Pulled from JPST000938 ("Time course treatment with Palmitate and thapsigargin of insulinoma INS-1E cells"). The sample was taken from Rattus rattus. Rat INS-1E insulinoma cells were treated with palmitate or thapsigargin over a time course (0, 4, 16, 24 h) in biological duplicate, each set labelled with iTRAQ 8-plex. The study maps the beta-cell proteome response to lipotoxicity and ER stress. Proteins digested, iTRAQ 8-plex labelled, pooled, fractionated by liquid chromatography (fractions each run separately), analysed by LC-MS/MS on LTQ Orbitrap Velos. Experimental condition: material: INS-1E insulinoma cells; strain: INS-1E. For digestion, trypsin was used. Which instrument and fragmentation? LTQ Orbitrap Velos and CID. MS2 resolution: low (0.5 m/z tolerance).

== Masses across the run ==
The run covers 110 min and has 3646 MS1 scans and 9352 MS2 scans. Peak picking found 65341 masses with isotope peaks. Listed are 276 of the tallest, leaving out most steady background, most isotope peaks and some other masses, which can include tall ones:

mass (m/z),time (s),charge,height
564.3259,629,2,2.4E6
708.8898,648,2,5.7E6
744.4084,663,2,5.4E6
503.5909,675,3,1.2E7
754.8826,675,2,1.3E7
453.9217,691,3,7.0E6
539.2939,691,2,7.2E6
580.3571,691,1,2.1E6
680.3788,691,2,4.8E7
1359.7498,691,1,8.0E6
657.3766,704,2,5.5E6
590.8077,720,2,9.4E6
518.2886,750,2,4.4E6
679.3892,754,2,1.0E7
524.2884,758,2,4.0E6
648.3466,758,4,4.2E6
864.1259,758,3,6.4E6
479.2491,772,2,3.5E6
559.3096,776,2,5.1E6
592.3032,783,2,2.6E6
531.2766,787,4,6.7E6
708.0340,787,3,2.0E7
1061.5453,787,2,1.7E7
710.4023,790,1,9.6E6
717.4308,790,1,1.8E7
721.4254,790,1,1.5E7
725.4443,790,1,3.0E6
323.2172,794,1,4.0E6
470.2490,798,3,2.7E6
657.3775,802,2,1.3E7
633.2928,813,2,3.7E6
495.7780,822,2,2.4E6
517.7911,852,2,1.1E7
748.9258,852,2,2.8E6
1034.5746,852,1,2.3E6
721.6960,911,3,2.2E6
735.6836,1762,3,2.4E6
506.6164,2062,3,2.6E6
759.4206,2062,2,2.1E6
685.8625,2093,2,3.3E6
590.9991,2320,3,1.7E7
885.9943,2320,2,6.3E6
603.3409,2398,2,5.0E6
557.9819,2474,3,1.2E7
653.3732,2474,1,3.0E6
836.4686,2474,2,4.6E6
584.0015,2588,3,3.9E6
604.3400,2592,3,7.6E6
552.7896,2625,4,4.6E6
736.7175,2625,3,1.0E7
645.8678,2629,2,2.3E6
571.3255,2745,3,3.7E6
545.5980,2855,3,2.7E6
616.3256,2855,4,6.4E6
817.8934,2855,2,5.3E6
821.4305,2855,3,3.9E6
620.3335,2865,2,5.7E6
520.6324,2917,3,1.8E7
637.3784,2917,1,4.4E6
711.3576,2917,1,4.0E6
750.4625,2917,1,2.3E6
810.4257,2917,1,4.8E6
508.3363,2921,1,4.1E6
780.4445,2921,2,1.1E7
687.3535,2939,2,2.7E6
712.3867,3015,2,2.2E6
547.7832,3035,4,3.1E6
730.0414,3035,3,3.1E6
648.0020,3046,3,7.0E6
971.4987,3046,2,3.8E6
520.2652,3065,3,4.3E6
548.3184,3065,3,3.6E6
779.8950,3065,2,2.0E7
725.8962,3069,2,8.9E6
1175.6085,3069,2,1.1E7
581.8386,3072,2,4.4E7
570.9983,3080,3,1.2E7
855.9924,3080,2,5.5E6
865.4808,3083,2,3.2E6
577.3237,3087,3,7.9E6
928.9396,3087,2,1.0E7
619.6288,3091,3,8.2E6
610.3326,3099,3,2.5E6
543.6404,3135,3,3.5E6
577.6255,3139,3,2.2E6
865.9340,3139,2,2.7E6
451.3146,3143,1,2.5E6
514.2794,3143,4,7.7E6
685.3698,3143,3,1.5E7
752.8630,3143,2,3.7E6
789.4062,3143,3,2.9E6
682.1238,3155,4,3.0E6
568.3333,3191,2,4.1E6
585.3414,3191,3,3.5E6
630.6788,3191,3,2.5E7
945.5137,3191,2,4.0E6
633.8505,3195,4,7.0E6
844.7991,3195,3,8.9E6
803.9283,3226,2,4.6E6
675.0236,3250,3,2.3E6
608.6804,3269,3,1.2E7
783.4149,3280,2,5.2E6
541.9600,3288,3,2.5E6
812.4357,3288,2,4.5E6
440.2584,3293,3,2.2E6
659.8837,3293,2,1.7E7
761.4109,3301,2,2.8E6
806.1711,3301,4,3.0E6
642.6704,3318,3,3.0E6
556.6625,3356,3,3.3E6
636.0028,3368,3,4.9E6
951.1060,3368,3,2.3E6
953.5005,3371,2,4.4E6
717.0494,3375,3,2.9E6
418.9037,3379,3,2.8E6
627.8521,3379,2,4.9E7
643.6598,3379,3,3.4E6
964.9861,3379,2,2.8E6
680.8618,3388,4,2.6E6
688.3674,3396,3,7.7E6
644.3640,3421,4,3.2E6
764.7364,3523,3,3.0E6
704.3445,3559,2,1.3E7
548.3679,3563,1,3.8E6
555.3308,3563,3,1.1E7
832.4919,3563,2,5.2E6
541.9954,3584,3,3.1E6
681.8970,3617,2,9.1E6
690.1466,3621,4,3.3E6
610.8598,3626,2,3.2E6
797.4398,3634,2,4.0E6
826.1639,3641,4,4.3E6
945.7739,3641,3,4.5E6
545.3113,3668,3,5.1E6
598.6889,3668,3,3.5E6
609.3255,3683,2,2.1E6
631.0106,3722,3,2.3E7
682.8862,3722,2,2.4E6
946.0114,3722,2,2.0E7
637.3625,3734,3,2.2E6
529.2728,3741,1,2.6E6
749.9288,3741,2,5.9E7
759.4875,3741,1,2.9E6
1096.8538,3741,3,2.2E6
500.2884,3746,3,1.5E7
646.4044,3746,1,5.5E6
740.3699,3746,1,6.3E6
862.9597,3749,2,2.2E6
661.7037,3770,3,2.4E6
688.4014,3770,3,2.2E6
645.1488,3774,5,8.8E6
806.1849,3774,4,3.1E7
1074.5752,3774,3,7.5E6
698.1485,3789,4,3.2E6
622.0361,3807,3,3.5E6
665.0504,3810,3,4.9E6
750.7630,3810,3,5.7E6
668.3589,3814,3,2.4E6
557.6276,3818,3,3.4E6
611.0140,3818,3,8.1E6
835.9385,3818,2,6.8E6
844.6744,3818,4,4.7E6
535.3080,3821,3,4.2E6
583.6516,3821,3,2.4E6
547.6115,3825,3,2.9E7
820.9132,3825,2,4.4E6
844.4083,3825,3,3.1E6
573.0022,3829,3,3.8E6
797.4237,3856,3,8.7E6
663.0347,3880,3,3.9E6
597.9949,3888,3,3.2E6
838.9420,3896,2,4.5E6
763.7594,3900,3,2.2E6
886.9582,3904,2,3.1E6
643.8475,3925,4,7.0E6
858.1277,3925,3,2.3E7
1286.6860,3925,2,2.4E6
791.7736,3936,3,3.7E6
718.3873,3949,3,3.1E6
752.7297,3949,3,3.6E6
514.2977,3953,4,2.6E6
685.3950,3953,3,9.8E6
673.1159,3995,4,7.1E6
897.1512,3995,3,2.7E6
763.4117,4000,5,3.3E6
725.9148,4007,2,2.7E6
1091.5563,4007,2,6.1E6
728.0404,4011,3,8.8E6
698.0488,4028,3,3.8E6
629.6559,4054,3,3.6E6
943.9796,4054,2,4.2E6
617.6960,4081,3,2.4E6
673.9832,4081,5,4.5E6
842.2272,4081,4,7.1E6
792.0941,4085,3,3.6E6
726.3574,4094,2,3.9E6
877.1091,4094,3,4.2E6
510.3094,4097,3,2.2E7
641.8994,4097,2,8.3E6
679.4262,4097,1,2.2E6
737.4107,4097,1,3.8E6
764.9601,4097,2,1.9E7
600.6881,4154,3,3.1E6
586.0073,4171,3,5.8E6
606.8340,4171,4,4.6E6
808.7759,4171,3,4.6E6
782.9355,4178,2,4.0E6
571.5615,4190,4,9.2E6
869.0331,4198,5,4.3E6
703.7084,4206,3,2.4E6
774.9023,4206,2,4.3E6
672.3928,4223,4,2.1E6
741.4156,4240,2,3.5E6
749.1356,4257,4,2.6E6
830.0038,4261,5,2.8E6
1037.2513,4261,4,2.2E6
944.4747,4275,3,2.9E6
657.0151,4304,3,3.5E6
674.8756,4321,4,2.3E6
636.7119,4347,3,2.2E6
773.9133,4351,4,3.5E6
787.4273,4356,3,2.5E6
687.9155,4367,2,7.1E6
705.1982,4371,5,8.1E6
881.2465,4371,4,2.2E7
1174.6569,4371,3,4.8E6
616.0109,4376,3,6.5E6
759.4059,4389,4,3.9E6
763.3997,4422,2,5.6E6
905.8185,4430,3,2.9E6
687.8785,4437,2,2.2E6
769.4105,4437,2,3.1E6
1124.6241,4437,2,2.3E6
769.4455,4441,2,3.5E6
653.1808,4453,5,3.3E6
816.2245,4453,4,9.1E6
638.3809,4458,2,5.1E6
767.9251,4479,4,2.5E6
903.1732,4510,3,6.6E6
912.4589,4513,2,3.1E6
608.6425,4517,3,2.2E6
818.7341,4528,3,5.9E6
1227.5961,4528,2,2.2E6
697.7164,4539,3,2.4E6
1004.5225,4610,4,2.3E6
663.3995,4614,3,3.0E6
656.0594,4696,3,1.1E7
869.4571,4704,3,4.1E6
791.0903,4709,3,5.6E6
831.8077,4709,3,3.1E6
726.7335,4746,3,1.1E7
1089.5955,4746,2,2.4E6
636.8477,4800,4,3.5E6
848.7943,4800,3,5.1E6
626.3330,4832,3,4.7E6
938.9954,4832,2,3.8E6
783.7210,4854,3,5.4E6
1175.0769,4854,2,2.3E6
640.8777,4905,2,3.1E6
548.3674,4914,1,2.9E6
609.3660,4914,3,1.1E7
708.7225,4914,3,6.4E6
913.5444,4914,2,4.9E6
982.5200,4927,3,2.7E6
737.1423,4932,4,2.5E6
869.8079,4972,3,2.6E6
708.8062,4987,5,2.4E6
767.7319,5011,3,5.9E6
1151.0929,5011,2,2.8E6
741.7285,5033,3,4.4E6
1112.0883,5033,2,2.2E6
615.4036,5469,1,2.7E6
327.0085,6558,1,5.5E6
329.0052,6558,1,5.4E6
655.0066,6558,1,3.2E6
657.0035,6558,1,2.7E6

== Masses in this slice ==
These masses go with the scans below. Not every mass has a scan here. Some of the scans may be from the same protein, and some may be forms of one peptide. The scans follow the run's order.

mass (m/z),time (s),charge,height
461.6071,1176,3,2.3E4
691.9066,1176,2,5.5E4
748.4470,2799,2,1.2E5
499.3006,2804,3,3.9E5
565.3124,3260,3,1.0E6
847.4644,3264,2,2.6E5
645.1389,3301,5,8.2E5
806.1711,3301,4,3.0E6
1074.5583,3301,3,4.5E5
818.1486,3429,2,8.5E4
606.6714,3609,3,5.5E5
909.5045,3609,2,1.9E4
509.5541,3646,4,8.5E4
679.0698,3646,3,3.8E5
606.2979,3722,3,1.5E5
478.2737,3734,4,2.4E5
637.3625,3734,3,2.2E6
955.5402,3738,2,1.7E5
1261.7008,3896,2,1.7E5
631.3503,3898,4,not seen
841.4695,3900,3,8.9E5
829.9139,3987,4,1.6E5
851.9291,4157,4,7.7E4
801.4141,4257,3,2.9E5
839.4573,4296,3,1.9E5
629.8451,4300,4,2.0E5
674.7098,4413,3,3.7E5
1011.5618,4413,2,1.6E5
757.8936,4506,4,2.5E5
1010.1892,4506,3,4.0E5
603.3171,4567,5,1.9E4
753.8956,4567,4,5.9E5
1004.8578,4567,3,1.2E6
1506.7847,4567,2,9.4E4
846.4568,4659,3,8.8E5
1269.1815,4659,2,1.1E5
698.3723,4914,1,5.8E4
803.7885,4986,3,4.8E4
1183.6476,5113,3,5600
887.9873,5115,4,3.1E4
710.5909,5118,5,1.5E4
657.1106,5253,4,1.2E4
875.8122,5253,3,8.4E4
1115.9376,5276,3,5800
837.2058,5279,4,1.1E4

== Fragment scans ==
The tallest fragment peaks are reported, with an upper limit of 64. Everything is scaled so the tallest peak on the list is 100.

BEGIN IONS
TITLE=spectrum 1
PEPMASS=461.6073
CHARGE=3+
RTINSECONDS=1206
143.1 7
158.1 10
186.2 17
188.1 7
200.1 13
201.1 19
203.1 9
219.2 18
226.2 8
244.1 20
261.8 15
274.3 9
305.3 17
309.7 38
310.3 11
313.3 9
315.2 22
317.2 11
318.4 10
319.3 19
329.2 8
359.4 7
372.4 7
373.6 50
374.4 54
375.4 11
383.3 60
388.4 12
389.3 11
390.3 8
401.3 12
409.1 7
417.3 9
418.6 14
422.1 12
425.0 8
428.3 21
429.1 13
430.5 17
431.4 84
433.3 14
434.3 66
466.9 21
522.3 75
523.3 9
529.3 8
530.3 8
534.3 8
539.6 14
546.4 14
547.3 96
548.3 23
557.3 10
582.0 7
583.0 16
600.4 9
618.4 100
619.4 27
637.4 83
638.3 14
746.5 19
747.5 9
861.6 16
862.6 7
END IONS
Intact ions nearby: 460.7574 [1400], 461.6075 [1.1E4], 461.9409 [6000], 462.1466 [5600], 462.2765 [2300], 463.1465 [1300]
Likeliest peptide: (itraq8)-ELAQDAK(itraq8) - 99%
Source protein: Inositol 1,4,5-trisphosphate-gated calcium channel ITPR1 (Itpr1, P29994, Rattus norvegicus)
Labelled peaks: 226.2 is y1++, 261.8 is y2++, 309.7 is b3++, 319.3 is y3++, 373.6 is b4++, 383.3 is y4++, 431.4 is b5++, 433.3 is y1-H2O, 434.3 is b1, 522.3 is y2, 523.3 is y2 13C, 529.3 is b2-H2O, 547.3 is b2, 548.3 is b2 13C, 600.4 is b3-H2O, 618.4 is b3, 637.4 is y3, 638.3 is y3 13C, 746.5 is b4, 747.5 is b4 13C, 861.6 is b5, 862.6 is b5 13C

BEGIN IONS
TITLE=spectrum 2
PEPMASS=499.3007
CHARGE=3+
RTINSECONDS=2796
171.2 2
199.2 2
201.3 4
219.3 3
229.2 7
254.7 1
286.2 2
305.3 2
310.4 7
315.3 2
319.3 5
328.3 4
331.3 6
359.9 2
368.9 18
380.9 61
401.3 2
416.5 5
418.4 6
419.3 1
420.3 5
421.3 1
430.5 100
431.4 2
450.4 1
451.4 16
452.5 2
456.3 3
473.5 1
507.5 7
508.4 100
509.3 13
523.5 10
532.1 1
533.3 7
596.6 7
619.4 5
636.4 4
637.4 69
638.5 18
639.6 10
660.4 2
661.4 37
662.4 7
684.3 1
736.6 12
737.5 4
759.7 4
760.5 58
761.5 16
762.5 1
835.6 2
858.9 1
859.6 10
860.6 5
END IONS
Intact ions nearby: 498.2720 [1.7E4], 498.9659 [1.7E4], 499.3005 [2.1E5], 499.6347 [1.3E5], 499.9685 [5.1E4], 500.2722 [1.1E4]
Likeliest peptide: (itraq8)-DIQVVEGK(itraq8) - 99%
Source protein: NudC domain-containing protein 1 (Nudcd1, A0A9K3Y8F7, Rattus norvegicus)
Labelled peaks: 319.3 is y3++, 368.9 is y4++, 380.9 is b4++, 418.4 is y5++, 420.3 is b1, 421.3 is b1 13C, 430.5 is b5++, 451.4 is y1, 452.5 is y1 13C, 508.4 is y2, 509.3 is y2 13C, 523.5 is b7++, 533.3 is b2, 619.4 is y3-H2O, 637.4 is y3, 638.5 is y3 13C, 661.4 is b3, 662.4 is b3 13C, 736.6 is y4, 737.5 is y4 13C, 760.5 is b4, 761.5 is b4 13C, 835.6 is y5, 859.6 is b5, 860.6 is b5 13C

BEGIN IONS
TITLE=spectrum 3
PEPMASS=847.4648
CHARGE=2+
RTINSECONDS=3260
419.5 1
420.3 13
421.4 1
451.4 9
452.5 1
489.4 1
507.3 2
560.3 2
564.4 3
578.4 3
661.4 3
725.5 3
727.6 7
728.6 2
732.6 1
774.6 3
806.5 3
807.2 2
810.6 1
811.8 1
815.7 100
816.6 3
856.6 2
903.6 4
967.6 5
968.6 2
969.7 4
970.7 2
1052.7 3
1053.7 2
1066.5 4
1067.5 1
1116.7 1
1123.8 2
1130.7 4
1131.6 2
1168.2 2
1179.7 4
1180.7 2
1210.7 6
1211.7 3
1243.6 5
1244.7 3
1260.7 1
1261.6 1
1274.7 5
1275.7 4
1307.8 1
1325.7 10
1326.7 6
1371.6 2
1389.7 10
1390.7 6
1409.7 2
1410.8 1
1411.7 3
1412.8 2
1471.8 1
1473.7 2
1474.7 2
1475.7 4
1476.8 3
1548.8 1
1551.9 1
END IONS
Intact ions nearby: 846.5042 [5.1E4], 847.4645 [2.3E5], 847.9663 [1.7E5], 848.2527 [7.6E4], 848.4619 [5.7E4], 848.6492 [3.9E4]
Likeliest peptide: (itraq8)-DSAM(ox)LEYLK(itraq8) - 99%
Source protein: Ezrin (Ezr, P31977, Rattus norvegicus)
Labelled peaks: 420.3 is b1, 421.4 is b1 13C, 451.4 is y1, 452.5 is y1 13C, 564.4 is y2, 578.4 is b3, 725.5 is b4, 727.6 is y3, 728.6 is y3 13C, 967.6 is b6, 968.6 is b6 13C, 969.7 is y5, 970.7 is y5 13C, 1130.7 is b7, 1131.6 is b7 13C, 1243.6 is b8, 1244.7 is b8 13C, 1274.7 is y8, 1275.7 is y8 13C

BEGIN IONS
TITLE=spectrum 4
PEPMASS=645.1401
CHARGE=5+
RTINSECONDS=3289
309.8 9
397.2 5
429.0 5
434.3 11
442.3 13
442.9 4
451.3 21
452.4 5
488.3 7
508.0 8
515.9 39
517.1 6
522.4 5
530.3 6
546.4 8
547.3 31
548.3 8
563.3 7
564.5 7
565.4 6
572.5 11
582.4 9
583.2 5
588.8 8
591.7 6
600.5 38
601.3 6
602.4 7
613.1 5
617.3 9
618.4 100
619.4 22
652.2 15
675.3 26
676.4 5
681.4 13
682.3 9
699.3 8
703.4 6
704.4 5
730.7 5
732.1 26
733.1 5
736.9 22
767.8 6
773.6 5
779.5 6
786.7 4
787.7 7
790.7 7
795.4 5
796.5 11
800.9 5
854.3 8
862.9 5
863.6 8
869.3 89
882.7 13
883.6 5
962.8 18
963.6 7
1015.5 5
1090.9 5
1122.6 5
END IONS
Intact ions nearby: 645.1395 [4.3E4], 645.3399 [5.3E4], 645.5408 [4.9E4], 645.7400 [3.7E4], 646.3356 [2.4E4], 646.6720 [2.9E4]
Likeliest peptide: (itraq8)-EIAPGNQNAVC(cam)GDEGDM(ox)IFK(itraq8)K(itraq8) - 99%
Source protein: Synaptotagmin-like protein 4 (Sytl4, Q8VHQ7, Rattus norvegicus)
Labelled peaks: 309.8 is b3++, 434.3 is b1, 442.3 is y2++, 451.3 is y1, 452.4 is y1 13C, 515.9 is y3++, 547.3 is b2, 548.3 is b2 13C, 572.5 is y4++, 600.5 is b9++ or b3-H2O, 618.4 is b3, 619.4 is b3 13C, 675.3 is y12+++, 732.1 is y7++, 736.9 is y14+++, 796.5 is y8++, 854.3 is y9++, 882.7 is y10++, 962.8 is y11++

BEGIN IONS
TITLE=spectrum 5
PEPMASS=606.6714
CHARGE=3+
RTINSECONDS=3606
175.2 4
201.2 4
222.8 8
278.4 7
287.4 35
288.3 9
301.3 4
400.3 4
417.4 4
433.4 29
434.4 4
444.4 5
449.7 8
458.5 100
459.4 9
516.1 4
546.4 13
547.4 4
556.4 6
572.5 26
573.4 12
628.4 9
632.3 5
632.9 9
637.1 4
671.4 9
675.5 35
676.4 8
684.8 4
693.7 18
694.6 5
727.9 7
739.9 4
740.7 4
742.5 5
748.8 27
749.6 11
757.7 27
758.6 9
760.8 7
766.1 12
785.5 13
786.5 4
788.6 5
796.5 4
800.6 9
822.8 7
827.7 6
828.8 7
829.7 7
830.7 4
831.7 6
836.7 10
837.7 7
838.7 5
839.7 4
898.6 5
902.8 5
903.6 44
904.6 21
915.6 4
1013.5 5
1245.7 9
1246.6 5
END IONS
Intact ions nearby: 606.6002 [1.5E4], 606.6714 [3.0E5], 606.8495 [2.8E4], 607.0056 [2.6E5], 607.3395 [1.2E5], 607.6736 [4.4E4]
Likeliest peptide: (itraq8)-QLELDLNDERLR - 99%
Source protein: Unconventional myosin-Va (Myo5a, Q9QYF3, Rattus norvegicus)
Labelled peaks: 175.2 is y1, 222.8 is y3++, 287.4 is y4++, 288.3 is y2, 433.4 is b1, 434.4 is b1 13C, 444.4 is y3, 458.5 is y7++, 546.4 is b2, 547.4 is b2 13C, 556.4 is y4-NH3, 572.5 is y9++, 573.4 is y4, 637.1 is y10++, 671.4 is y5-NH3, 675.5 is b3, 676.4 is b3 13C, 693.7 is y11++, 766.1 is b10++, 785.5 is y6-NH3, 786.5 is y6-NH3 13C, 788.6 is b4, 822.8 is b11++, 898.6 is y7-NH3, 903.6 is b5, 904.6 is b5 13C, 915.6 is y7, 1013.5 is y8-NH3, 1245.7 is b8, 1246.6 is b8 13C

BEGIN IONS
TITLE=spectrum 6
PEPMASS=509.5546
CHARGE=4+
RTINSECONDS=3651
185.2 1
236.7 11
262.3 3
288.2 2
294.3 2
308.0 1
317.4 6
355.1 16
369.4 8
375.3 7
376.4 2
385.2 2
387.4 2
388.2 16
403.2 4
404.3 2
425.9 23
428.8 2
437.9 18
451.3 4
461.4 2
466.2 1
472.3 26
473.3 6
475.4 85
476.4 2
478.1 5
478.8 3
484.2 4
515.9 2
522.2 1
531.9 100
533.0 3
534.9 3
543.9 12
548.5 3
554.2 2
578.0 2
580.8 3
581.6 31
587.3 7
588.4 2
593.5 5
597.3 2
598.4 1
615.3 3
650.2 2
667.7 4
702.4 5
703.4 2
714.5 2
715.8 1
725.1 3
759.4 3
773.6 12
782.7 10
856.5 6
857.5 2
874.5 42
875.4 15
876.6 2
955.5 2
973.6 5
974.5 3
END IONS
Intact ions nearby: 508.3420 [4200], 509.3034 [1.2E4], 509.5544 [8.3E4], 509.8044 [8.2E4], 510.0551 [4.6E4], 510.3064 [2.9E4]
Likeliest peptide: (itraq8)-K(itraq8)LVIVN(deam)GDDPLSR - 98%
Source protein: DNA-directed RNA polymerase subunit (Polr2a, D4A5A6, Rattus norvegicus)
Labelled peaks: 236.7 is y4++, 262.3 is y2, 369.4 is b1++, 375.3 is y3, 376.4 is y3 13C, 425.9 is b2++, 437.9 is y8++, 472.3 is y4, 473.3 is y4 13C, 475.4 is b3++, 531.9 is b4++, 543.9 is y10++, 581.6 is b5++, 587.3 is y5, 588.4 is y5 13C, 593.5 is y11++, 667.7 is b7++, 702.4 is y6, 703.4 is y6 13C, 725.1 is b8++, 759.4 is y7, 773.6 is b9-H2O++, 782.7 is b9++, 874.5 is y8, 875.4 is y8 13C, 955.5 is y9-H2O, 973.6 is y9, 974.5 is y9 13C

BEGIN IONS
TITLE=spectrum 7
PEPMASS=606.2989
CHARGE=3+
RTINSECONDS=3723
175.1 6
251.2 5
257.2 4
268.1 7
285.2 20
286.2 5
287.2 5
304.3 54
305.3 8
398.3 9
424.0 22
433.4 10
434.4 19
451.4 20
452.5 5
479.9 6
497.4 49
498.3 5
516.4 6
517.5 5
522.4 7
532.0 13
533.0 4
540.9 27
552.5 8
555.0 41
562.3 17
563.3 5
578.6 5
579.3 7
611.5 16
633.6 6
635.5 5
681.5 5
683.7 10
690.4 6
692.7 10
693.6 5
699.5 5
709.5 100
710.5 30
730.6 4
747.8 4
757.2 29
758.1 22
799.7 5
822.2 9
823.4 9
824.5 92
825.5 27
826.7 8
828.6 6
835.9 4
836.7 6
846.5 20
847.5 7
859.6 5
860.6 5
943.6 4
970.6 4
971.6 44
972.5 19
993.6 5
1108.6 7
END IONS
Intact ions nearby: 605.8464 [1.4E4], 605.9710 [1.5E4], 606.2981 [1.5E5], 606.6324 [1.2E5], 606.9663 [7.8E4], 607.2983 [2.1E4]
Likeliest peptide: (itraq8)-EQFDFHLYEER - 99%
Source protein: Multiple C2 and transmembrane domain-containing protein 1 (Mctp1, D4ABL6, Rattus norvegicus)
Labelled peaks: 175.1 is y1, 304.3 is y2, 424.0 is y6++, 433.4 is y3, 434.4 is b1, 497.4 is y7++, 555.0 is y8++ or b6++, 562.3 is b2, 563.3 is b2 13C, 579.3 is y4-NH3, 611.5 is b7++, 681.5 is a3, 692.7 is y10++ or b8++, 709.5 is y5 or b3, 822.2 is b10++, 824.5 is b4, 825.5 is b4 13C, 846.5 is y6, 847.5 is y6 13C, 971.6 is b5, 972.5 is b5 13C, 993.6 is y7

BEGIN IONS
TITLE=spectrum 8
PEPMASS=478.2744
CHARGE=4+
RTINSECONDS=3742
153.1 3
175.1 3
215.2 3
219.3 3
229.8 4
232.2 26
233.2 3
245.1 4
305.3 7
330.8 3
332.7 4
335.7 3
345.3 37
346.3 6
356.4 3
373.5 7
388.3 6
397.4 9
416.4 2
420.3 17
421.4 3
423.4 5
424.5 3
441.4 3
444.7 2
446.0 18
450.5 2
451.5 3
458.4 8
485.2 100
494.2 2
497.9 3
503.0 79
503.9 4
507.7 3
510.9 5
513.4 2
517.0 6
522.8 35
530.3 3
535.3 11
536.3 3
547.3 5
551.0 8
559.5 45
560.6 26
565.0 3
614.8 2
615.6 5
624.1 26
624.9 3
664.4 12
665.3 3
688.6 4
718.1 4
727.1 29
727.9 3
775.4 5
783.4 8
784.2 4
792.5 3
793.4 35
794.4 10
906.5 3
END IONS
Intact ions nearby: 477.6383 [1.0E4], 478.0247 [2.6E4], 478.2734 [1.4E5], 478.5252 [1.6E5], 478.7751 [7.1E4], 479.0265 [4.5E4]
Likeliest peptide: (itraq8)-N(deam)DEELNK(itraq8)LLGR - 99%
Source protein: Histone H2A type 1-C (P0C169, Rattus norvegicus) (or a close relative)
Labelled peaks: 175.1 is y1, 215.2 is y2-NH3, 232.2 is y2, 345.3 is y3, 397.4 is b4++, 420.3 is b1, 421.4 is b1 13C, 446.0 is y5++, 458.4 is y4, 503.0 is y6++, 535.3 is b2, 536.3 is b2 13C, 559.5 is y7++, 624.1 is y8++, 664.4 is b3, 665.3 is b3 13C, 688.6 is y9++, 727.1 is b7++, 775.4 is b4-H2O, 783.4 is b8++, 793.4 is b4, 794.4 is b4 13C, 906.5 is b5

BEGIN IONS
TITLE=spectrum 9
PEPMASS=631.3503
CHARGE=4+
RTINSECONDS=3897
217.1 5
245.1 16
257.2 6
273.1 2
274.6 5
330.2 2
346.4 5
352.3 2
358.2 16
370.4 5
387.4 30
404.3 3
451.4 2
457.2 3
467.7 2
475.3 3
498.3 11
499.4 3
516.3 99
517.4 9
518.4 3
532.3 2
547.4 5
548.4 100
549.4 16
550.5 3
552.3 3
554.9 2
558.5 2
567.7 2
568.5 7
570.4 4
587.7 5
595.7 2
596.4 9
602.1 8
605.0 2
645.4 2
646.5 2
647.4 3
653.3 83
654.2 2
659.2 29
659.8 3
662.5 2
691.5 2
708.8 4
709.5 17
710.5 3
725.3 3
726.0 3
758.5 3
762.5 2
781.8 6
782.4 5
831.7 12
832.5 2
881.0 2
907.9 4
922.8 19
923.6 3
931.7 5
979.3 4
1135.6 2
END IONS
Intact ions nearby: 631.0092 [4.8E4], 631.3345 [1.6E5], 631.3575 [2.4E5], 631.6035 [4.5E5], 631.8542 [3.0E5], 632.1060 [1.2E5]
Likeliest peptide: (itraq8)-VASM(ox)PQEEQELVVTIPK(itraq8) - 90%
Source protein: Bromodomain-containing protein 2 (Brd2, Q6MGA9, Rattus norvegicus)
Labelled peaks: 404.3 is b1, 451.4 is y1, 475.3 is b2, 548.4 is y2, 549.4 is y2 13C, 602.1 is y8++, 709.5 is b4, 710.5 is b4 13C, 762.5 is y4, 831.7 is b12++

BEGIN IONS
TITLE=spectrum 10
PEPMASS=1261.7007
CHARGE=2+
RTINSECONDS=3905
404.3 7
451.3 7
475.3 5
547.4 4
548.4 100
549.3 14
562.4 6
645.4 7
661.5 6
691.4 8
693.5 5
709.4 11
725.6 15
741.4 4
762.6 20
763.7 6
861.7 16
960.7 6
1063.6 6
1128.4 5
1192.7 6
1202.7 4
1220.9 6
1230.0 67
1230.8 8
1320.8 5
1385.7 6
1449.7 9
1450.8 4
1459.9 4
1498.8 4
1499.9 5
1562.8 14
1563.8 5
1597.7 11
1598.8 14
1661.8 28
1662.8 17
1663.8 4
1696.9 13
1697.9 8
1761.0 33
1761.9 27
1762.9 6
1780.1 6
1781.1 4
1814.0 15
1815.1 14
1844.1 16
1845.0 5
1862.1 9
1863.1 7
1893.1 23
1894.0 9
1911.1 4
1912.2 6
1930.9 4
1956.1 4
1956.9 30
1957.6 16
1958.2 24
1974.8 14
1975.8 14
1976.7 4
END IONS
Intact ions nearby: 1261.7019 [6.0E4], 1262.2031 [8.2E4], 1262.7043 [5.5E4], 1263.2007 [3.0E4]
The same neutral mass as scan 9, in a different charge state and at about the same time. Recurring here: scan 9's b1, b2, b4, y1, y2 and y4.
Likeliest peptide: (itraq8)-VASM(ox)PQEEQELVVTIPK(itraq8) - 99%
Source protein: Bromodomain-containing protein 2 (Brd2, Q6MGA9, Rattus norvegicus)
Labelled peaks: 404.3 is b1, 451.3 is y1, 475.3 is b2, 548.4 is y2, 549.3 is y2 13C, 562.4 is b3, 661.5 is y3, 691.4 is b4-H2O, 709.4 is b4, 762.6 is y4, 763.7 is y4 13C, 861.7 is y5, 960.7 is y6, 1063.6 is b7, 1192.7 is b8, 1202.7 is y8, 1320.8 is b9, 1449.7 is b10, 1450.8 is b10 13C, 1459.9 is y10, 1562.8 is b11, 1563.8 is b11 13C, 1661.8 is b12, 1662.8 is b12 13C, 1761.0 is b13, 1761.9 is b13 13C, 1814.0 is y13, 1815.1 is y13 13C, 1844.1 is b14-H2O, 1862.1 is b14, 1863.1 is b14 13C

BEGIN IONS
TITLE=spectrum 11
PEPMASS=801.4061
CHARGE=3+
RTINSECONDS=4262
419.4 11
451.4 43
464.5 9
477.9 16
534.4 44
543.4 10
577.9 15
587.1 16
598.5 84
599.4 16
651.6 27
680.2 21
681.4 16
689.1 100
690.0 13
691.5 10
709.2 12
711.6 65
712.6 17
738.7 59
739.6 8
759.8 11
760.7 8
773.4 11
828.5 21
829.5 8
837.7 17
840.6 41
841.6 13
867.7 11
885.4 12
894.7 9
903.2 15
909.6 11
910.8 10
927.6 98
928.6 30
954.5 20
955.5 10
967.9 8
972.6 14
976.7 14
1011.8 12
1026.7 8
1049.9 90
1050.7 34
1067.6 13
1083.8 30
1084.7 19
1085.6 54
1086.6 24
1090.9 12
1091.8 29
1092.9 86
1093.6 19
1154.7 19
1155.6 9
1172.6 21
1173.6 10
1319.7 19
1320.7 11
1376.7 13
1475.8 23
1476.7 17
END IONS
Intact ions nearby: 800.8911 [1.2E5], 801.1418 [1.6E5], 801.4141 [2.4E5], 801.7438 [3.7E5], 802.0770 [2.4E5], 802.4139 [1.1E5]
Likeliest peptide: (itraq8)-NDFM(ox)GSLSFGVSELM(ox)K(itraq8) - 99%
Source protein: Protein kinase C alpha type (Prkca, P05696, Rattus norvegicus)
Labelled peaks: 419.4 is b1, 451.4 is y1, 464.5 is y5++, 534.4 is b2, 577.9 is b8-H2O++, 587.1 is b8++, 598.5 is y2, 599.4 is y2 13C, 689.1 is b10++, 711.6 is y3, 712.6 is y3 13C, 738.7 is b11++, 759.8 is y11++, 828.5 is b4, 829.5 is b4 13C, 837.7 is b13-H2O++, 840.6 is y4, 841.6 is y4 13C, 903.2 is b14++, 909.6 is y5-H2O, 927.6 is y5, 928.6 is y5 13C, 954.5 is b6-H2O, 972.6 is b6, 976.7 is b15++, 1026.7 is y6, 1067.6 is b7-H2O, 1083.8 is y7, 1084.7 is y7 13C, 1085.6 is b7, 1086.6 is b7 13C, 1154.7 is b8-H2O, 1155.6 is b8-H2O 13C, 1172.6 is b8, 1173.6 is b8 13C, 1319.7 is b9, 1320.7 is b9 13C, 1376.7 is b10, 1475.8 is b11, 1476.7 is b11 13C

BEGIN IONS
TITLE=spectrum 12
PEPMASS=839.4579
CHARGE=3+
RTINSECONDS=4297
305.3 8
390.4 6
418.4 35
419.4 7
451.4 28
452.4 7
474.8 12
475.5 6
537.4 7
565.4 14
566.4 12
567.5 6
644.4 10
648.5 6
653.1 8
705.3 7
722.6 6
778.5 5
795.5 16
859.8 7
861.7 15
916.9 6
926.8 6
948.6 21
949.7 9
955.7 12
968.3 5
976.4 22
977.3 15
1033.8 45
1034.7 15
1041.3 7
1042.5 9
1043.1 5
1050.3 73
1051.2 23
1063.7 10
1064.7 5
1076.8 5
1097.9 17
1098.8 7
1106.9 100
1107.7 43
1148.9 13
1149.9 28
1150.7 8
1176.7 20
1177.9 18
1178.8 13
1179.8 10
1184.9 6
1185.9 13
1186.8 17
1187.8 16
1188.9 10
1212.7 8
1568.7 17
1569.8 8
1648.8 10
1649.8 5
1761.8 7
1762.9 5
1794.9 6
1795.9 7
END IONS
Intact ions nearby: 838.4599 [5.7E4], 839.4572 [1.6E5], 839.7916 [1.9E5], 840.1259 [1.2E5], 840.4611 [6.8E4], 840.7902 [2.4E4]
Likeliest peptide: (itraq8)-LFTEC(cam)QEQLDILRDK(itraq8) - 99%
Source protein: Protein HIRA (Hira, A0ABK0LY86, Rattus norvegicus)
Labelled peaks: 390.4 is a1, 418.4 is b1, 419.4 is b1 13C, 451.4 is y1, 452.4 is y1 13C, 474.8 is y5++, 537.4 is a2, 565.4 is b2, 566.4 is y2, 644.4 is y8-NH3++ or y8-H2O++, 648.5 is b3-H2O, 653.1 is y8++, 722.6 is y3, 795.5 is b4, 861.7 is y11++, 948.6 is y5, 949.7 is y5 13C, 976.4 is y13++ or b13++, 1033.8 is b14++, 1050.3 is y14++, 1063.7 is y6, 1064.7 is y6 13C, 1176.7 is y7, 1177.9 is y7 13C, 1212.7 is b7, 1568.7 is b10, 1569.8 is b10 13C, 1794.9 is b12, 1795.9 is b12 13C

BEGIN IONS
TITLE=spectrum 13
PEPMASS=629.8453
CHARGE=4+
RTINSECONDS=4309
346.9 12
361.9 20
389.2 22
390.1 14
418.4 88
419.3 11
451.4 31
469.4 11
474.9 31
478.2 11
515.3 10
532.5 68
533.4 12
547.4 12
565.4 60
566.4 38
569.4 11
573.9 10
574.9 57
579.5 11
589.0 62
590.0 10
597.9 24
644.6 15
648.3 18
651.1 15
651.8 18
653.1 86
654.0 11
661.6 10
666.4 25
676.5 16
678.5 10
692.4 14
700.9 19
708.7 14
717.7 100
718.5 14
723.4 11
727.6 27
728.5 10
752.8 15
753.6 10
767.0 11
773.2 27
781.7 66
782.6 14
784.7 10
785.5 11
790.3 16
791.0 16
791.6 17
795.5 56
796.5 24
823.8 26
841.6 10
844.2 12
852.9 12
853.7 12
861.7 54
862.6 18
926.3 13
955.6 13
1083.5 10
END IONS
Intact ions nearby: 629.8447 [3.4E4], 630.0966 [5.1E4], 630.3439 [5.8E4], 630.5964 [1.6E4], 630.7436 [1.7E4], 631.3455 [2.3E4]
The same neutral mass as scan 12, in a different charge state and at about the same time. Recurring here: scan 12's b2, b4, y1, y2, y5++, y8++ and y11++.
Likeliest peptide: (itraq8)-LFTEC(cam)QEQLDILRDK(itraq8) - 99%
Source protein: Protein HIRA (Hira, A0ABK0LY86, Rattus norvegicus)
Labelled peaks: 361.9 is y3++, 418.4 is b1 or y4++, 451.4 is y1, 474.9 is y5++, 532.5 is y6++, 547.4 is b2-H2O, 565.4 is b2, 566.4 is y2, 574.9 is y11+++, 589.0 is y7++, 653.1 is y8++, 666.4 is b3, 717.7 is y9++, 727.6 is b9++, 781.7 is y10++, 795.5 is b4, 796.5 is b4 13C, 841.6 is b11++, 861.7 is y11++, 926.3 is y12++, 955.6 is b5

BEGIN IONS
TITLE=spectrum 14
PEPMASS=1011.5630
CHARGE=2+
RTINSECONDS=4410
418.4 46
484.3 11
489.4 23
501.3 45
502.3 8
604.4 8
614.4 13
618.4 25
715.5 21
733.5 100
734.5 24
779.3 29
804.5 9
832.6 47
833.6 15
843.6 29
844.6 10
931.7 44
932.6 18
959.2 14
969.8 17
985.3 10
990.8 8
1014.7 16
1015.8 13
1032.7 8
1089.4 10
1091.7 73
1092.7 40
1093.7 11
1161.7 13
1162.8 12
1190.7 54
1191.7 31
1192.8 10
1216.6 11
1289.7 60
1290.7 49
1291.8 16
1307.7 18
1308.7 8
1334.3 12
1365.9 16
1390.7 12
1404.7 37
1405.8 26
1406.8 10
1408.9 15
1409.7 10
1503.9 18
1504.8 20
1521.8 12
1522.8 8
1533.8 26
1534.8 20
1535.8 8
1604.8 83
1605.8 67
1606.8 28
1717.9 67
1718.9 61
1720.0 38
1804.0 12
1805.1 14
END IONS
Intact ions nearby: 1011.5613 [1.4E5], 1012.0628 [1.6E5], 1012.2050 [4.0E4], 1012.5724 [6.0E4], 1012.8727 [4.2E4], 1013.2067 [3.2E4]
Likeliest peptide: (itraq8)-LAEDVVTFQTLPTQR - 99%
Source protein: Exportin-5 (Xpo5, A0A8I6AKL8, Rattus norvegicus)
Labelled peaks: 418.4 is b1, 484.3 is y4-NH3, 489.4 is b2, 501.3 is y4, 502.3 is y4 13C, 614.4 is y5, 618.4 is b3, 715.5 is y6, 733.5 is b4, 734.5 is b4 13C, 804.5 is a5, 832.6 is b5, 833.6 is b5 13C, 843.6 is y7, 844.6 is y7 13C, 931.7 is b6, 932.6 is b6 13C, 990.8 is y8, 1014.7 is b7-H2O, 1015.8 is b7-H2O 13C, 1032.7 is b7, 1091.7 is y9, 1092.7 is y9 13C, 1161.7 is b8-H2O, 1162.8 is b8-H2O 13C, 1190.7 is y10, 1191.7 is y10 13C, 1289.7 is y11, 1290.7 is y11 13C, 1307.7 is b9, 1308.7 is b9 13C, 1390.7 is b10-H2O, 1404.7 is y12, 1405.8 is y12 13C, 1408.9 is b10, 1409.7 is b10 13C, 1503.9 is b11-H2O, 1504.8 is b11-NH3, 1521.8 is b11, 1522.8 is b11 13C, 1533.8 is y13, 1534.8 is y13 13C, 1604.8 is y14, 1605.8 is y14 13C

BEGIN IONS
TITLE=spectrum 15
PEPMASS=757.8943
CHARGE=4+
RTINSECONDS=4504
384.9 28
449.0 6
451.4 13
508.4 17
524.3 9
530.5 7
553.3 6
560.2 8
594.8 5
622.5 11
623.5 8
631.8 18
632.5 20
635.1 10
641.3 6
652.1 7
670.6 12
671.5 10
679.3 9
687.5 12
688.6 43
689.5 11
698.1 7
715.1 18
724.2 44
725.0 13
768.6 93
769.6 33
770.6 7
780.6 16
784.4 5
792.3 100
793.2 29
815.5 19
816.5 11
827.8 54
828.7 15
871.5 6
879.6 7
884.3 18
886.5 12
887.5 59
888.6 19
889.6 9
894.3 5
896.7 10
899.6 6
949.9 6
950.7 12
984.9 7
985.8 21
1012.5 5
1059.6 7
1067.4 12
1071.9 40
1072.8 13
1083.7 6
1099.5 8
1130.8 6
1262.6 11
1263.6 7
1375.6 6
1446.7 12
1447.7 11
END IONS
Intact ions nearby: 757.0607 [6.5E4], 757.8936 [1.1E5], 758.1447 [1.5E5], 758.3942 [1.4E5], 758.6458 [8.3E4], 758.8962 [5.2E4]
Likeliest peptide: (itraq8)-TFC(cam)GTP(ox)DYIAPEIIAYQPYGK(itraq8) - 70%
Source protein: Protein kinase C alpha type (Prkca, P05696, Rattus norvegicus) (or a close relative), if the peptide is right
Labelled peaks: 384.9 is y4++, 449.0 is y5++, 451.4 is y1, 508.4 is y2, 530.5 is y6++, 553.3 is b2, 622.5 is y8++, 688.6 is b9++, 715.1 is b10-H2O++, 724.2 is b10++, 768.6 is y4, 769.6 is y4 13C, 792.3 is y11++, 827.8 is y12++, 871.5 is b5, 879.6 is y5-NH3, 884.3 is y13++, 896.7 is y5, 985.8 is b15++, 1059.6 is y6, 1067.4 is b16++, 1099.5 is b7, 1130.8 is y7, 1262.6 is b8, 1263.6 is b8 13C, 1375.6 is b9, 1446.7 is b10, 1447.7 is b10 13C

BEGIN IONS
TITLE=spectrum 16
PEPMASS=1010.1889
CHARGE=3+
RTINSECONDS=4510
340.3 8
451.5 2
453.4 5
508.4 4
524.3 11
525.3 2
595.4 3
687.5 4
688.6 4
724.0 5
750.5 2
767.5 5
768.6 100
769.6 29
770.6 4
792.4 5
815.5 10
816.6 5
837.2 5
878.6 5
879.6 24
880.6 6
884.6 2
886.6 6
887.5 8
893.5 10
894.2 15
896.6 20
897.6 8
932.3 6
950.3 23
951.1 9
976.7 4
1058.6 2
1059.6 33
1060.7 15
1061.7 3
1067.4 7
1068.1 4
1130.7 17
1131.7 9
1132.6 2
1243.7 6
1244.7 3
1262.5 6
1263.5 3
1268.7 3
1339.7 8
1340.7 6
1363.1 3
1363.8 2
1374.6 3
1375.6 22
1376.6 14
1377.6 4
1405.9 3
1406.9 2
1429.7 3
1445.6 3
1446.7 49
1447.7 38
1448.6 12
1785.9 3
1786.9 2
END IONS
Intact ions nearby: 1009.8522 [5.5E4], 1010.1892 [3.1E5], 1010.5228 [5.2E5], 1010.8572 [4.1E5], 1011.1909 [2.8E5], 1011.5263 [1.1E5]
Likeliest peptide: (itraq8)-TFC(cam)GTP(ox)DYIAPEIIAYQPYGK(itraq8) - 55%
Source protein: Protein kinase C alpha type (Prkca, P05696, Rattus norvegicus) (or a close relative), if the peptide is right
Labelled peaks: 451.5 is y1, 508.4 is y2, 724.0 is b10++, 750.5 is y4-H2O, 768.6 is y4, 769.6 is y4 13C, 837.2 is b12++, 878.6 is y5-H2O, 879.6 is y5-NH3, 880.6 is y5-NH3 13C, 893.5 is b13++, 896.6 is y5, 897.6 is y5 13C, 950.3 is b14++, 976.7 is b15-H2O++, 1059.6 is y6, 1060.7 is y6 13C, 1130.7 is y7, 1131.7 is y7 13C, 1243.7 is y8, 1375.6 is b9, 1376.6 is b9 13C, 1446.7 is b10, 1447.7 is b10 13C, 1785.9 is b13, 1786.9 is b13 13C

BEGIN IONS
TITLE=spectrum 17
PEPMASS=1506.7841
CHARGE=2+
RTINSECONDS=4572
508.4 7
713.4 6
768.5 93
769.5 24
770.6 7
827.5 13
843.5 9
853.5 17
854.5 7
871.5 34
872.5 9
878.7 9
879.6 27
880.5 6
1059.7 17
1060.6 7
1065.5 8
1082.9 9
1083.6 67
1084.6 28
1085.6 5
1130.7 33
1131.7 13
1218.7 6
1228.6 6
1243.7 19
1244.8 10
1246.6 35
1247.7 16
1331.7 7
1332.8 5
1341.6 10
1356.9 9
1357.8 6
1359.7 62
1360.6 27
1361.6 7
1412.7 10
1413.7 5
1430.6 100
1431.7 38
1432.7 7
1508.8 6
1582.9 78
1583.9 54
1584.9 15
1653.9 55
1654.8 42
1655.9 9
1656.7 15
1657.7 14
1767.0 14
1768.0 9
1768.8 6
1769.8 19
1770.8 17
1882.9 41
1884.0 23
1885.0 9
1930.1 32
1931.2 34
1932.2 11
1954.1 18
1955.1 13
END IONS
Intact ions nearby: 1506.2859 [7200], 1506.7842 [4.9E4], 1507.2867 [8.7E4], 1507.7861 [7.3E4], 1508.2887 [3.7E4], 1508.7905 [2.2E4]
Likeliest peptide: (itraq8)-TFC(cam)GTPDYIAPEIIAYQPYGK(itraq8) - 99%
Source protein: Protein kinase C alpha type (Prkca, P05696, Rattus norvegicus) (or a close relative)
Labelled peaks: 508.4 is y2, 713.4 is b3, 768.5 is y4, 769.5 is y4 13C, 827.5 is y12++, 843.5 is a5, 853.5 is b5-H2O, 854.5 is b5-H2O 13C, 871.5 is b5, 872.5 is b5 13C, 879.6 is y5-NH3, 880.5 is y5-NH3 13C, 1059.7 is y6, 1060.6 is y6 13C, 1065.5 is b7-H2O, 1083.6 is b7, 1084.6 is b7 13C, 1130.7 is y7, 1131.7 is y7 13C, 1218.7 is a8, 1228.6 is b8-H2O, 1243.7 is y8, 1244.8 is y8 13C, 1246.6 is b8, 1247.7 is b8 13C, 1331.7 is a9, 1341.6 is b9-H2O, 1356.9 is y9, 1357.8 is y9 13C, 1359.7 is b9, 1360.6 is b9 13C, 1412.7 is b10-H2O, 1413.7 is b10-H2O 13C, 1430.6 is b10, 1431.7 is b10 13C, 1582.9 is y11, 1583.9 is y11 13C, 1653.9 is y12, 1654.8 is y12 13C, 1656.7 is b12, 1657.7 is b12 13C, 1767.0 is y13, 1768.0 is y13 13C, 1769.8 is b13, 1770.8 is b13 13C, 1882.9 is b14, 1884.0 is b14 13C, 1930.1 is y14, 1931.2 is y14 13C, 1954.1 is b15, 1955.1 is b15 13C

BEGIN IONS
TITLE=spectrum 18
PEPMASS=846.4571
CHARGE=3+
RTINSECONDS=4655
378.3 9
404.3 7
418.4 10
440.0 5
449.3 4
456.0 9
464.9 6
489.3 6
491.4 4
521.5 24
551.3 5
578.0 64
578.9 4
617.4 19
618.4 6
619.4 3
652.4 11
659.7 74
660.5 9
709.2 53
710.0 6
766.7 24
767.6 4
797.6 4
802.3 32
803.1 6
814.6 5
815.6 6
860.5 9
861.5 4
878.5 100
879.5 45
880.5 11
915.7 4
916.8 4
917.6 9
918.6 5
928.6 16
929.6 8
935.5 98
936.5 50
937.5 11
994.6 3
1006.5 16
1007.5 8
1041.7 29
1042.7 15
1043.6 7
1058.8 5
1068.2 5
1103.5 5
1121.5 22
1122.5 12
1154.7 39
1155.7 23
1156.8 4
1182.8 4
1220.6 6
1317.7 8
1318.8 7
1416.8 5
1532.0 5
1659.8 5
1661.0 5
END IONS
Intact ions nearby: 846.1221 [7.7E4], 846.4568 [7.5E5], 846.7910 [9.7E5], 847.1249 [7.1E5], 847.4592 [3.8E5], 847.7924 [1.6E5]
Likeliest peptide: (itraq8)-IAQPTLLLYVDAGPETM(ox)TQR - 99%
Source protein: Adenylate kinase isoenzyme 1 (Ak1, P39069, Rattus norvegicus)
Labelled peaks: 404.3 is y3, 418.4 is b1, 440.0 is y7++, 489.3 is b2, 521.5 is b7++, 551.3 is y4, 578.0 is b8++, 617.4 is b3, 618.4 is b3 13C, 652.4 is y5, 659.7 is b9++, 709.2 is b10++, 766.7 is b11++, 797.6 is b5-H2O, 802.3 is b12++, 815.6 is b5, 860.5 is y7-H2O, 878.5 is y7, 879.5 is y7 13C, 928.6 is b6, 929.6 is b6 13C, 935.5 is y8, 936.5 is y8 13C, 1006.5 is y9, 1007.5 is y9 13C, 1041.7 is b7, 1042.7 is b7 13C, 1058.8 is b17-H2O++, 1103.5 is y10-H2O, 1121.5 is y10, 1122.5 is y10 13C, 1154.7 is b8, 1155.7 is b8 13C, 1220.6 is y11, 1317.7 is b9, 1318.8 is b9 13C, 1416.8 is b10, 1532.0 is b11

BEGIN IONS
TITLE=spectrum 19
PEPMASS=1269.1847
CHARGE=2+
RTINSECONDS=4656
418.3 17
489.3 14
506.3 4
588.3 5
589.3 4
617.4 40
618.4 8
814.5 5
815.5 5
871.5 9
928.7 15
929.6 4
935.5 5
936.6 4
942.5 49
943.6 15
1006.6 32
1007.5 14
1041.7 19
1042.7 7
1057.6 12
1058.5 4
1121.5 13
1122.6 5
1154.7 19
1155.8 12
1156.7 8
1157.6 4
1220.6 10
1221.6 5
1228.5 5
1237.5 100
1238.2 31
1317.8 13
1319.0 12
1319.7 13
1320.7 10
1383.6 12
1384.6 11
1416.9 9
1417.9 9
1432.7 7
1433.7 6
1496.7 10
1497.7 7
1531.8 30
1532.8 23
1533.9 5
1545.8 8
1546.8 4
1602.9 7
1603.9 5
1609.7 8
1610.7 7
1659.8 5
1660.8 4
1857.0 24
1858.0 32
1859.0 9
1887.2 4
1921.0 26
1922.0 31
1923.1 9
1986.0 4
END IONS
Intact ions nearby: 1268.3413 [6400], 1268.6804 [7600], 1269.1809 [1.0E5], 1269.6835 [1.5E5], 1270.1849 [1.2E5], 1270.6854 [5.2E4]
Same neutral mass as scan 18, at another charge and at about the same time. Shared peaks include scan 18's b8, b9, b10, b11, y8, y9, y10 and y11.
Likeliest peptide: (itraq8)-IAQPTLLLYVDAGPETM(ox)TQR - 99%
Source protein: Adenylate kinase isoenzyme 1 (Ak1, P39069, Rattus norvegicus)
Labelled peaks: 418.3 is b1, 489.3 is b2, 617.4 is b3, 618.4 is b3 13C, 815.5 is b5, 928.7 is b6, 929.6 is b6 13C, 935.5 is y8, 936.6 is y8 13C, 1006.6 is y9, 1007.5 is y9 13C, 1041.7 is b7, 1042.7 is b7 13C, 1121.5 is y10, 1122.6 is y10 13C, 1154.7 is b8, 1155.8 is b8 13C, 1220.6 is y11, 1221.6 is y11 13C, 1317.8 is b9, 1383.6 is y12, 1384.6 is y12 13C, 1416.9 is b10, 1417.9 is b10 13C, 1496.7 is y13, 1497.7 is y13 13C, 1531.8 is b11, 1532.8 is b11 13C, 1602.9 is b12, 1603.9 is b12 13C, 1609.7 is y14, 1610.7 is y14 13C, 1659.8 is b13, 1660.8 is b13 13C, 1921.0 is y17, 1922.0 is y17 13C

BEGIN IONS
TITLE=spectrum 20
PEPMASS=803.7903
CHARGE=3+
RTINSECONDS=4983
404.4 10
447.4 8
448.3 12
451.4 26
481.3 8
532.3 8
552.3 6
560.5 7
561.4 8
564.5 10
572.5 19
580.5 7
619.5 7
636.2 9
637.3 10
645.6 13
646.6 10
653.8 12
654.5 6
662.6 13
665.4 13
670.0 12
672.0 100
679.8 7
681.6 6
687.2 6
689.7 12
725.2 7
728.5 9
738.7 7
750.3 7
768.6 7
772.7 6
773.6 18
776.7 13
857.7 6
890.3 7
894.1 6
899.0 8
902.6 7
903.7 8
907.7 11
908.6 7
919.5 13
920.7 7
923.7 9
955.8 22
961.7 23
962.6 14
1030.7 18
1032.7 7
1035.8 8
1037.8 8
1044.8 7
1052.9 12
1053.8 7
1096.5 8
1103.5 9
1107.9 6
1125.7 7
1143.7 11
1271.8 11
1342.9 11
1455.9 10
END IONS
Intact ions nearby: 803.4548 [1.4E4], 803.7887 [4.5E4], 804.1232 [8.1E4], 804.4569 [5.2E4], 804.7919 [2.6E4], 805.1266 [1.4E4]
Likeliest peptide: not identified

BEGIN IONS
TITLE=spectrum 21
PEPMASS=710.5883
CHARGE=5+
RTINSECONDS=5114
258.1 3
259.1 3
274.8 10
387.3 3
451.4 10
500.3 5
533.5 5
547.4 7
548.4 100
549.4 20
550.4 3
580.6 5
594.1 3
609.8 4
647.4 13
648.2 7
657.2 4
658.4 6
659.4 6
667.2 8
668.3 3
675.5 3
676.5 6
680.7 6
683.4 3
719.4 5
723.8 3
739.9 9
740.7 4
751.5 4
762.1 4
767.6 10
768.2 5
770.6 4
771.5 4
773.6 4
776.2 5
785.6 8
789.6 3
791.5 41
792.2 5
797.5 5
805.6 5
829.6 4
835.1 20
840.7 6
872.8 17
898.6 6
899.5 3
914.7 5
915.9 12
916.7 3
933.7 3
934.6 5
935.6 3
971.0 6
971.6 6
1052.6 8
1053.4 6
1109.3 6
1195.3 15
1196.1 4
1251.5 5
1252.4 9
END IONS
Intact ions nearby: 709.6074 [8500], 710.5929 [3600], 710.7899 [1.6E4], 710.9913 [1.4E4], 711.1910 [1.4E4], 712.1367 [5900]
Likeliest peptide: (itraq8)-SLQK(itraq8)DLQEEM(ox)NYITAIIEEQPK(itraq8) - 99%
Source protein: Protein farnesyltransferase/geranylgeranyltransferase type-1 subunit alpha (Fnta, Q5RKJ4, Rattus norvegicus)
Labelled peaks: 274.8 is y2++, 451.4 is y1, 548.4 is y2, 549.4 is y2 13C, 647.4 is b6++, 676.5 is y3, 805.6 is y4, 934.6 is y5, 1052.6 is b12++, 1109.3 is b13++, 1195.3 is b15++

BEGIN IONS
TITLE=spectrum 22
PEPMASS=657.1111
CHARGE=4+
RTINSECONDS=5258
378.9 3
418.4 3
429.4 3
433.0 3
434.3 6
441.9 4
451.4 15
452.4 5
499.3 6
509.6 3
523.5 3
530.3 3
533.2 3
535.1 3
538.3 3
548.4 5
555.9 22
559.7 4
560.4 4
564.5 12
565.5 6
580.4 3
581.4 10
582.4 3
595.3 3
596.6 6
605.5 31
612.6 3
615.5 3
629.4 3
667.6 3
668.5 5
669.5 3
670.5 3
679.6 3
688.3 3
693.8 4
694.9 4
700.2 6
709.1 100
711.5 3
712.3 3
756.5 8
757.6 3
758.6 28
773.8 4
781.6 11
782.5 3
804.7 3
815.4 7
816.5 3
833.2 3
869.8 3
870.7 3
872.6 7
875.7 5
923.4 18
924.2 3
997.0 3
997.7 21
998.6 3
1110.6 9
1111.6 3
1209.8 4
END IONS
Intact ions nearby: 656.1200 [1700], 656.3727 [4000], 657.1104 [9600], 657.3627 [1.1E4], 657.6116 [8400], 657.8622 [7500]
Likeliest peptide: (itraq8)-EFSITDLVPYSVTLSW(diox)K(itraq8) - 90%
Source protein: Heat shock 70 kDa protein 4L (Hspa4l, F7F2F3, Rattus norvegicus)
Labelled peaks: 451.4 is y1, 452.4 is y1 13C, 555.9 is b7++, 581.4 is b2, 582.4 is b2 13C, 605.5 is b8++, 668.5 is b3, 709.1 is y9++, 756.5 is y3, 757.6 is y3 13C, 758.6 is y10++, 781.6 is b4, 782.5 is b4 13C, 872.6 is y12++, 923.4 is y13++, 997.7 is b6, 998.6 is b6 13C, 1110.6 is b7, 1111.6 is b7 13C, 1209.8 is b8

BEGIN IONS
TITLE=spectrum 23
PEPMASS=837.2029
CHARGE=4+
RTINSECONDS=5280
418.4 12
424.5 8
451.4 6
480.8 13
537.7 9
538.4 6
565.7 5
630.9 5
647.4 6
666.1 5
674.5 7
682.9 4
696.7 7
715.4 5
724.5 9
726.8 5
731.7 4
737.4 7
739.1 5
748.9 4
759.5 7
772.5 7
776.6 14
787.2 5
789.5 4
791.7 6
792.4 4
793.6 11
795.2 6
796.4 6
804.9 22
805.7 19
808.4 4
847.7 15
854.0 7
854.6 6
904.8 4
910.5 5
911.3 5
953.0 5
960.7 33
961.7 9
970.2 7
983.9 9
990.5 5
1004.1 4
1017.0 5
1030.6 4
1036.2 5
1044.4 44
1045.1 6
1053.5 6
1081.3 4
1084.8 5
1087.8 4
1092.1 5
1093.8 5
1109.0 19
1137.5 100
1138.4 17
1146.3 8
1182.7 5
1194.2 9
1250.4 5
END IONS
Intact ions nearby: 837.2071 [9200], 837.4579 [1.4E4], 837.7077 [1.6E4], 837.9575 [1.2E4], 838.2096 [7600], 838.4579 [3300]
Likeliest peptide: (itraq8)-LSTGIALIGEPAVIFLDEPSTGM(ox)DPVARR - 90%
Source protein: Phospholipid-transporting ATPase ABCA3 (Abca3, A0A0G2K1Q8, Rattus norvegicus)
Labelled peaks: 418.4 is b1, 480.8 is b7++, 537.7 is b8++, 776.6 is b5, 847.7 is b6, 960.7 is b7, 961.7 is b7 13C, 1044.4 is y19++, 1109.0 is y20++, 1137.5 is y21++, 1250.4 is y23++

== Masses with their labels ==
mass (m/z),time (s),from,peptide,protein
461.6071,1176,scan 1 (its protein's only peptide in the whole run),(itraq8)-ELAQDAK(itraq8),Itpr1 (rests on one peptide)
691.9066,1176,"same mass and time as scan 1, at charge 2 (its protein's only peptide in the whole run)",(itraq8)-ELAQDAK(itraq8),Itpr1 (rests on one peptide)
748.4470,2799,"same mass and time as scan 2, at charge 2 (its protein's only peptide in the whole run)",(itraq8)-DIQVVEGK(itraq8),Nudcd1 (rests on one peptide)
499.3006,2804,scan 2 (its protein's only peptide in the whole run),(itraq8)-DIQVVEGK(itraq8),Nudcd1 (rests on one peptide)
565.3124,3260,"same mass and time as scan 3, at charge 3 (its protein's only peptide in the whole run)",(itraq8)-DSAM(ox)LEYLK(itraq8),Ezr (rests on one peptide)
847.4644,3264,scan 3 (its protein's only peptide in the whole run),(itraq8)-DSAM(ox)LEYLK(itraq8),Ezr (rests on one peptide)
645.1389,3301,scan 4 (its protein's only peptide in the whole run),(itraq8)-EIAPGNQNAVC(cam)GDEGDM(ox)IFK(itraq8)K(itraq8),Sytl4 (rests on one peptide)
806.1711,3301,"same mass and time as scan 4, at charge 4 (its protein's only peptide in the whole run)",(itraq8)-EIAPGNQNAVC(cam)GDEGDM(ox)IFK(itraq8)K(itraq8),Sytl4 (rests on one peptide)
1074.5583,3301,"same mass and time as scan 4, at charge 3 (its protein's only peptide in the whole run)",(itraq8)-EIAPGNQNAVC(cam)GDEGDM(ox)IFK(itraq8)K(itraq8),Sytl4 (rests on one peptide)
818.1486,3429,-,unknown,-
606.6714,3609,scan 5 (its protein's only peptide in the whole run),(itraq8)-QLELDLNDERLR,Myo5a (rests on one peptide)
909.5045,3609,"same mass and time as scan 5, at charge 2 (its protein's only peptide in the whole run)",(itraq8)-QLELDLNDERLR,Myo5a (rests on one peptide)
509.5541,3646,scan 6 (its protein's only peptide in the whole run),(itraq8)-K(itraq8)LVIVN(deam)GDDPLSR,Polr2a (rests on one peptide)
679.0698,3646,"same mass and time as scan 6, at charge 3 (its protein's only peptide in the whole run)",(itraq8)-K(itraq8)LVIVN(deam)GDDPLSR,Polr2a (rests on one peptide)
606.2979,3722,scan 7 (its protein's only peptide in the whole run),(itraq8)-EQFDFHLYEER,Mctp1 (rests on one peptide)
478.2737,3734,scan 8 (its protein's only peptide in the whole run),(itraq8)-N(deam)DEELNK(itraq8)LLGR,Histone H2A type 1-C (P0C169) (or a close relative) (rests on one peptide)
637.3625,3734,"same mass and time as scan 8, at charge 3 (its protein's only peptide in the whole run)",(itraq8)-N(deam)DEELNK(itraq8)LLGR,Histone H2A type 1-C (P0C169) (or a close relative) (rests on one peptide)
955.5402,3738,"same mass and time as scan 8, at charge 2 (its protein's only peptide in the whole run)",(itraq8)-N(deam)DEELNK(itraq8)LLGR,Histone H2A type 1-C (P0C169) (or a close relative) (rests on one peptide)
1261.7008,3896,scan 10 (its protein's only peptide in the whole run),(itraq8)-VASM(ox)PQEEQELVVTIPK(itraq8),Brd2 (rests on one peptide)
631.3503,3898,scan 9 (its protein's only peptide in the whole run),(itraq8)-VASM(ox)PQEEQELVVTIPK(itraq8),Brd2 (rests on one peptide)
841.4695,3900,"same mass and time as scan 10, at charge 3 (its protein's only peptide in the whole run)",(itraq8)-VASM(ox)PQEEQELVVTIPK(itraq8),Brd2 (rests on one peptide)
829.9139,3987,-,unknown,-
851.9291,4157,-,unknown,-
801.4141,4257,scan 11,(itraq8)-NDFM(ox)GSLSFGVSELM(ox)K(itraq8),Prkca
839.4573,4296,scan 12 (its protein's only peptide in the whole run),(itraq8)-LFTEC(cam)QEQLDILRDK(itraq8),Hira (rests on one peptide)
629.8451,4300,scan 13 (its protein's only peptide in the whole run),(itraq8)-LFTEC(cam)QEQLDILRDK(itraq8),Hira (rests on one peptide)
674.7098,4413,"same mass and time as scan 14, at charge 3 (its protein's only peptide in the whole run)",(itraq8)-LAEDVVTFQTLPTQR,Xpo5 (rests on one peptide)
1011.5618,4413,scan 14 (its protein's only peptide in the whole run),(itraq8)-LAEDVVTFQTLPTQR,Xpo5 (rests on one peptide)
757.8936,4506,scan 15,(itraq8)-TFC(cam)GTP(ox)DYIAPEIIAYQPYGK(itraq8) (uncertain),"Prkca (or a close relative), if the peptide is right"
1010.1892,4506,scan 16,(itraq8)-TFC(cam)GTP(ox)DYIAPEIIAYQPYGK(itraq8) (uncertain),"Prkca (or a close relative), if the peptide is right"
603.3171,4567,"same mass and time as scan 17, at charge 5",(itraq8)-TFC(cam)GTPDYIAPEIIAYQPYGK(itraq8),Prkca (or a close relative)
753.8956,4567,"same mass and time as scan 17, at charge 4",(itraq8)-TFC(cam)GTPDYIAPEIIAYQPYGK(itraq8),Prkca (or a close relative)
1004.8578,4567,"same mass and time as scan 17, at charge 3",(itraq8)-TFC(cam)GTPDYIAPEIIAYQPYGK(itraq8),Prkca (or a close relative)
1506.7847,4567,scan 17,(itraq8)-TFC(cam)GTPDYIAPEIIAYQPYGK(itraq8),Prkca (or a close relative)
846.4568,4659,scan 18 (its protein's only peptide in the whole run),(itraq8)-IAQPTLLLYVDAGPETM(ox)TQR,Ak1 (rests on one peptide)
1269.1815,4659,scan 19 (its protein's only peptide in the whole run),(itraq8)-IAQPTLLLYVDAGPETM(ox)TQR,Ak1 (rests on one peptide)
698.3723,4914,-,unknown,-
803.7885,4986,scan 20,unknown,-
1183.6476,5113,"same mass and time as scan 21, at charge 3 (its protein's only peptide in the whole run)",(itraq8)-SLQK(itraq8)DLQEEM(ox)NYITAIIEEQPK(itraq8),Fnta (rests on one peptide)
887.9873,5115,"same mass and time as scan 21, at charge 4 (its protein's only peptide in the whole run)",(itraq8)-SLQK(itraq8)DLQEEM(ox)NYITAIIEEQPK(itraq8),Fnta (rests on one peptide)
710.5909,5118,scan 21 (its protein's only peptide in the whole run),(itraq8)-SLQK(itraq8)DLQEEM(ox)NYITAIIEEQPK(itraq8),Fnta (rests on one peptide)
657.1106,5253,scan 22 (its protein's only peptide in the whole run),(itraq8)-EFSITDLVPYSVTLSW(diox)K(itraq8),Hspa4l (rests on one peptide)
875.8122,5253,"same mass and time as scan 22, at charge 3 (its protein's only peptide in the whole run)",(itraq8)-EFSITDLVPYSVTLSW(diox)K(itraq8),Hspa4l (rests on one peptide)
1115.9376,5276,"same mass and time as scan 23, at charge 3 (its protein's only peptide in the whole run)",(itraq8)-LSTGIALIGEPAVIFLDEPSTGM(ox)DPVARR,Abca3 (rests on one peptide)
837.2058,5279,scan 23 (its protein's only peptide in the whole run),(itraq8)-LSTGIALIGEPAVIFLDEPSTGM(ox)DPVARR,Abca3 (rests on one peptide)

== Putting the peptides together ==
- Scans 11 and 17: 2 peptides of Protein kinase C alpha type (Prkca, P05696, Rattus norvegicus). These scans cover residues 253-268 and 497-517 of its 672 residues. 1 of the peptides could also come from a close relative. Scans 15 and 16 may belong here too.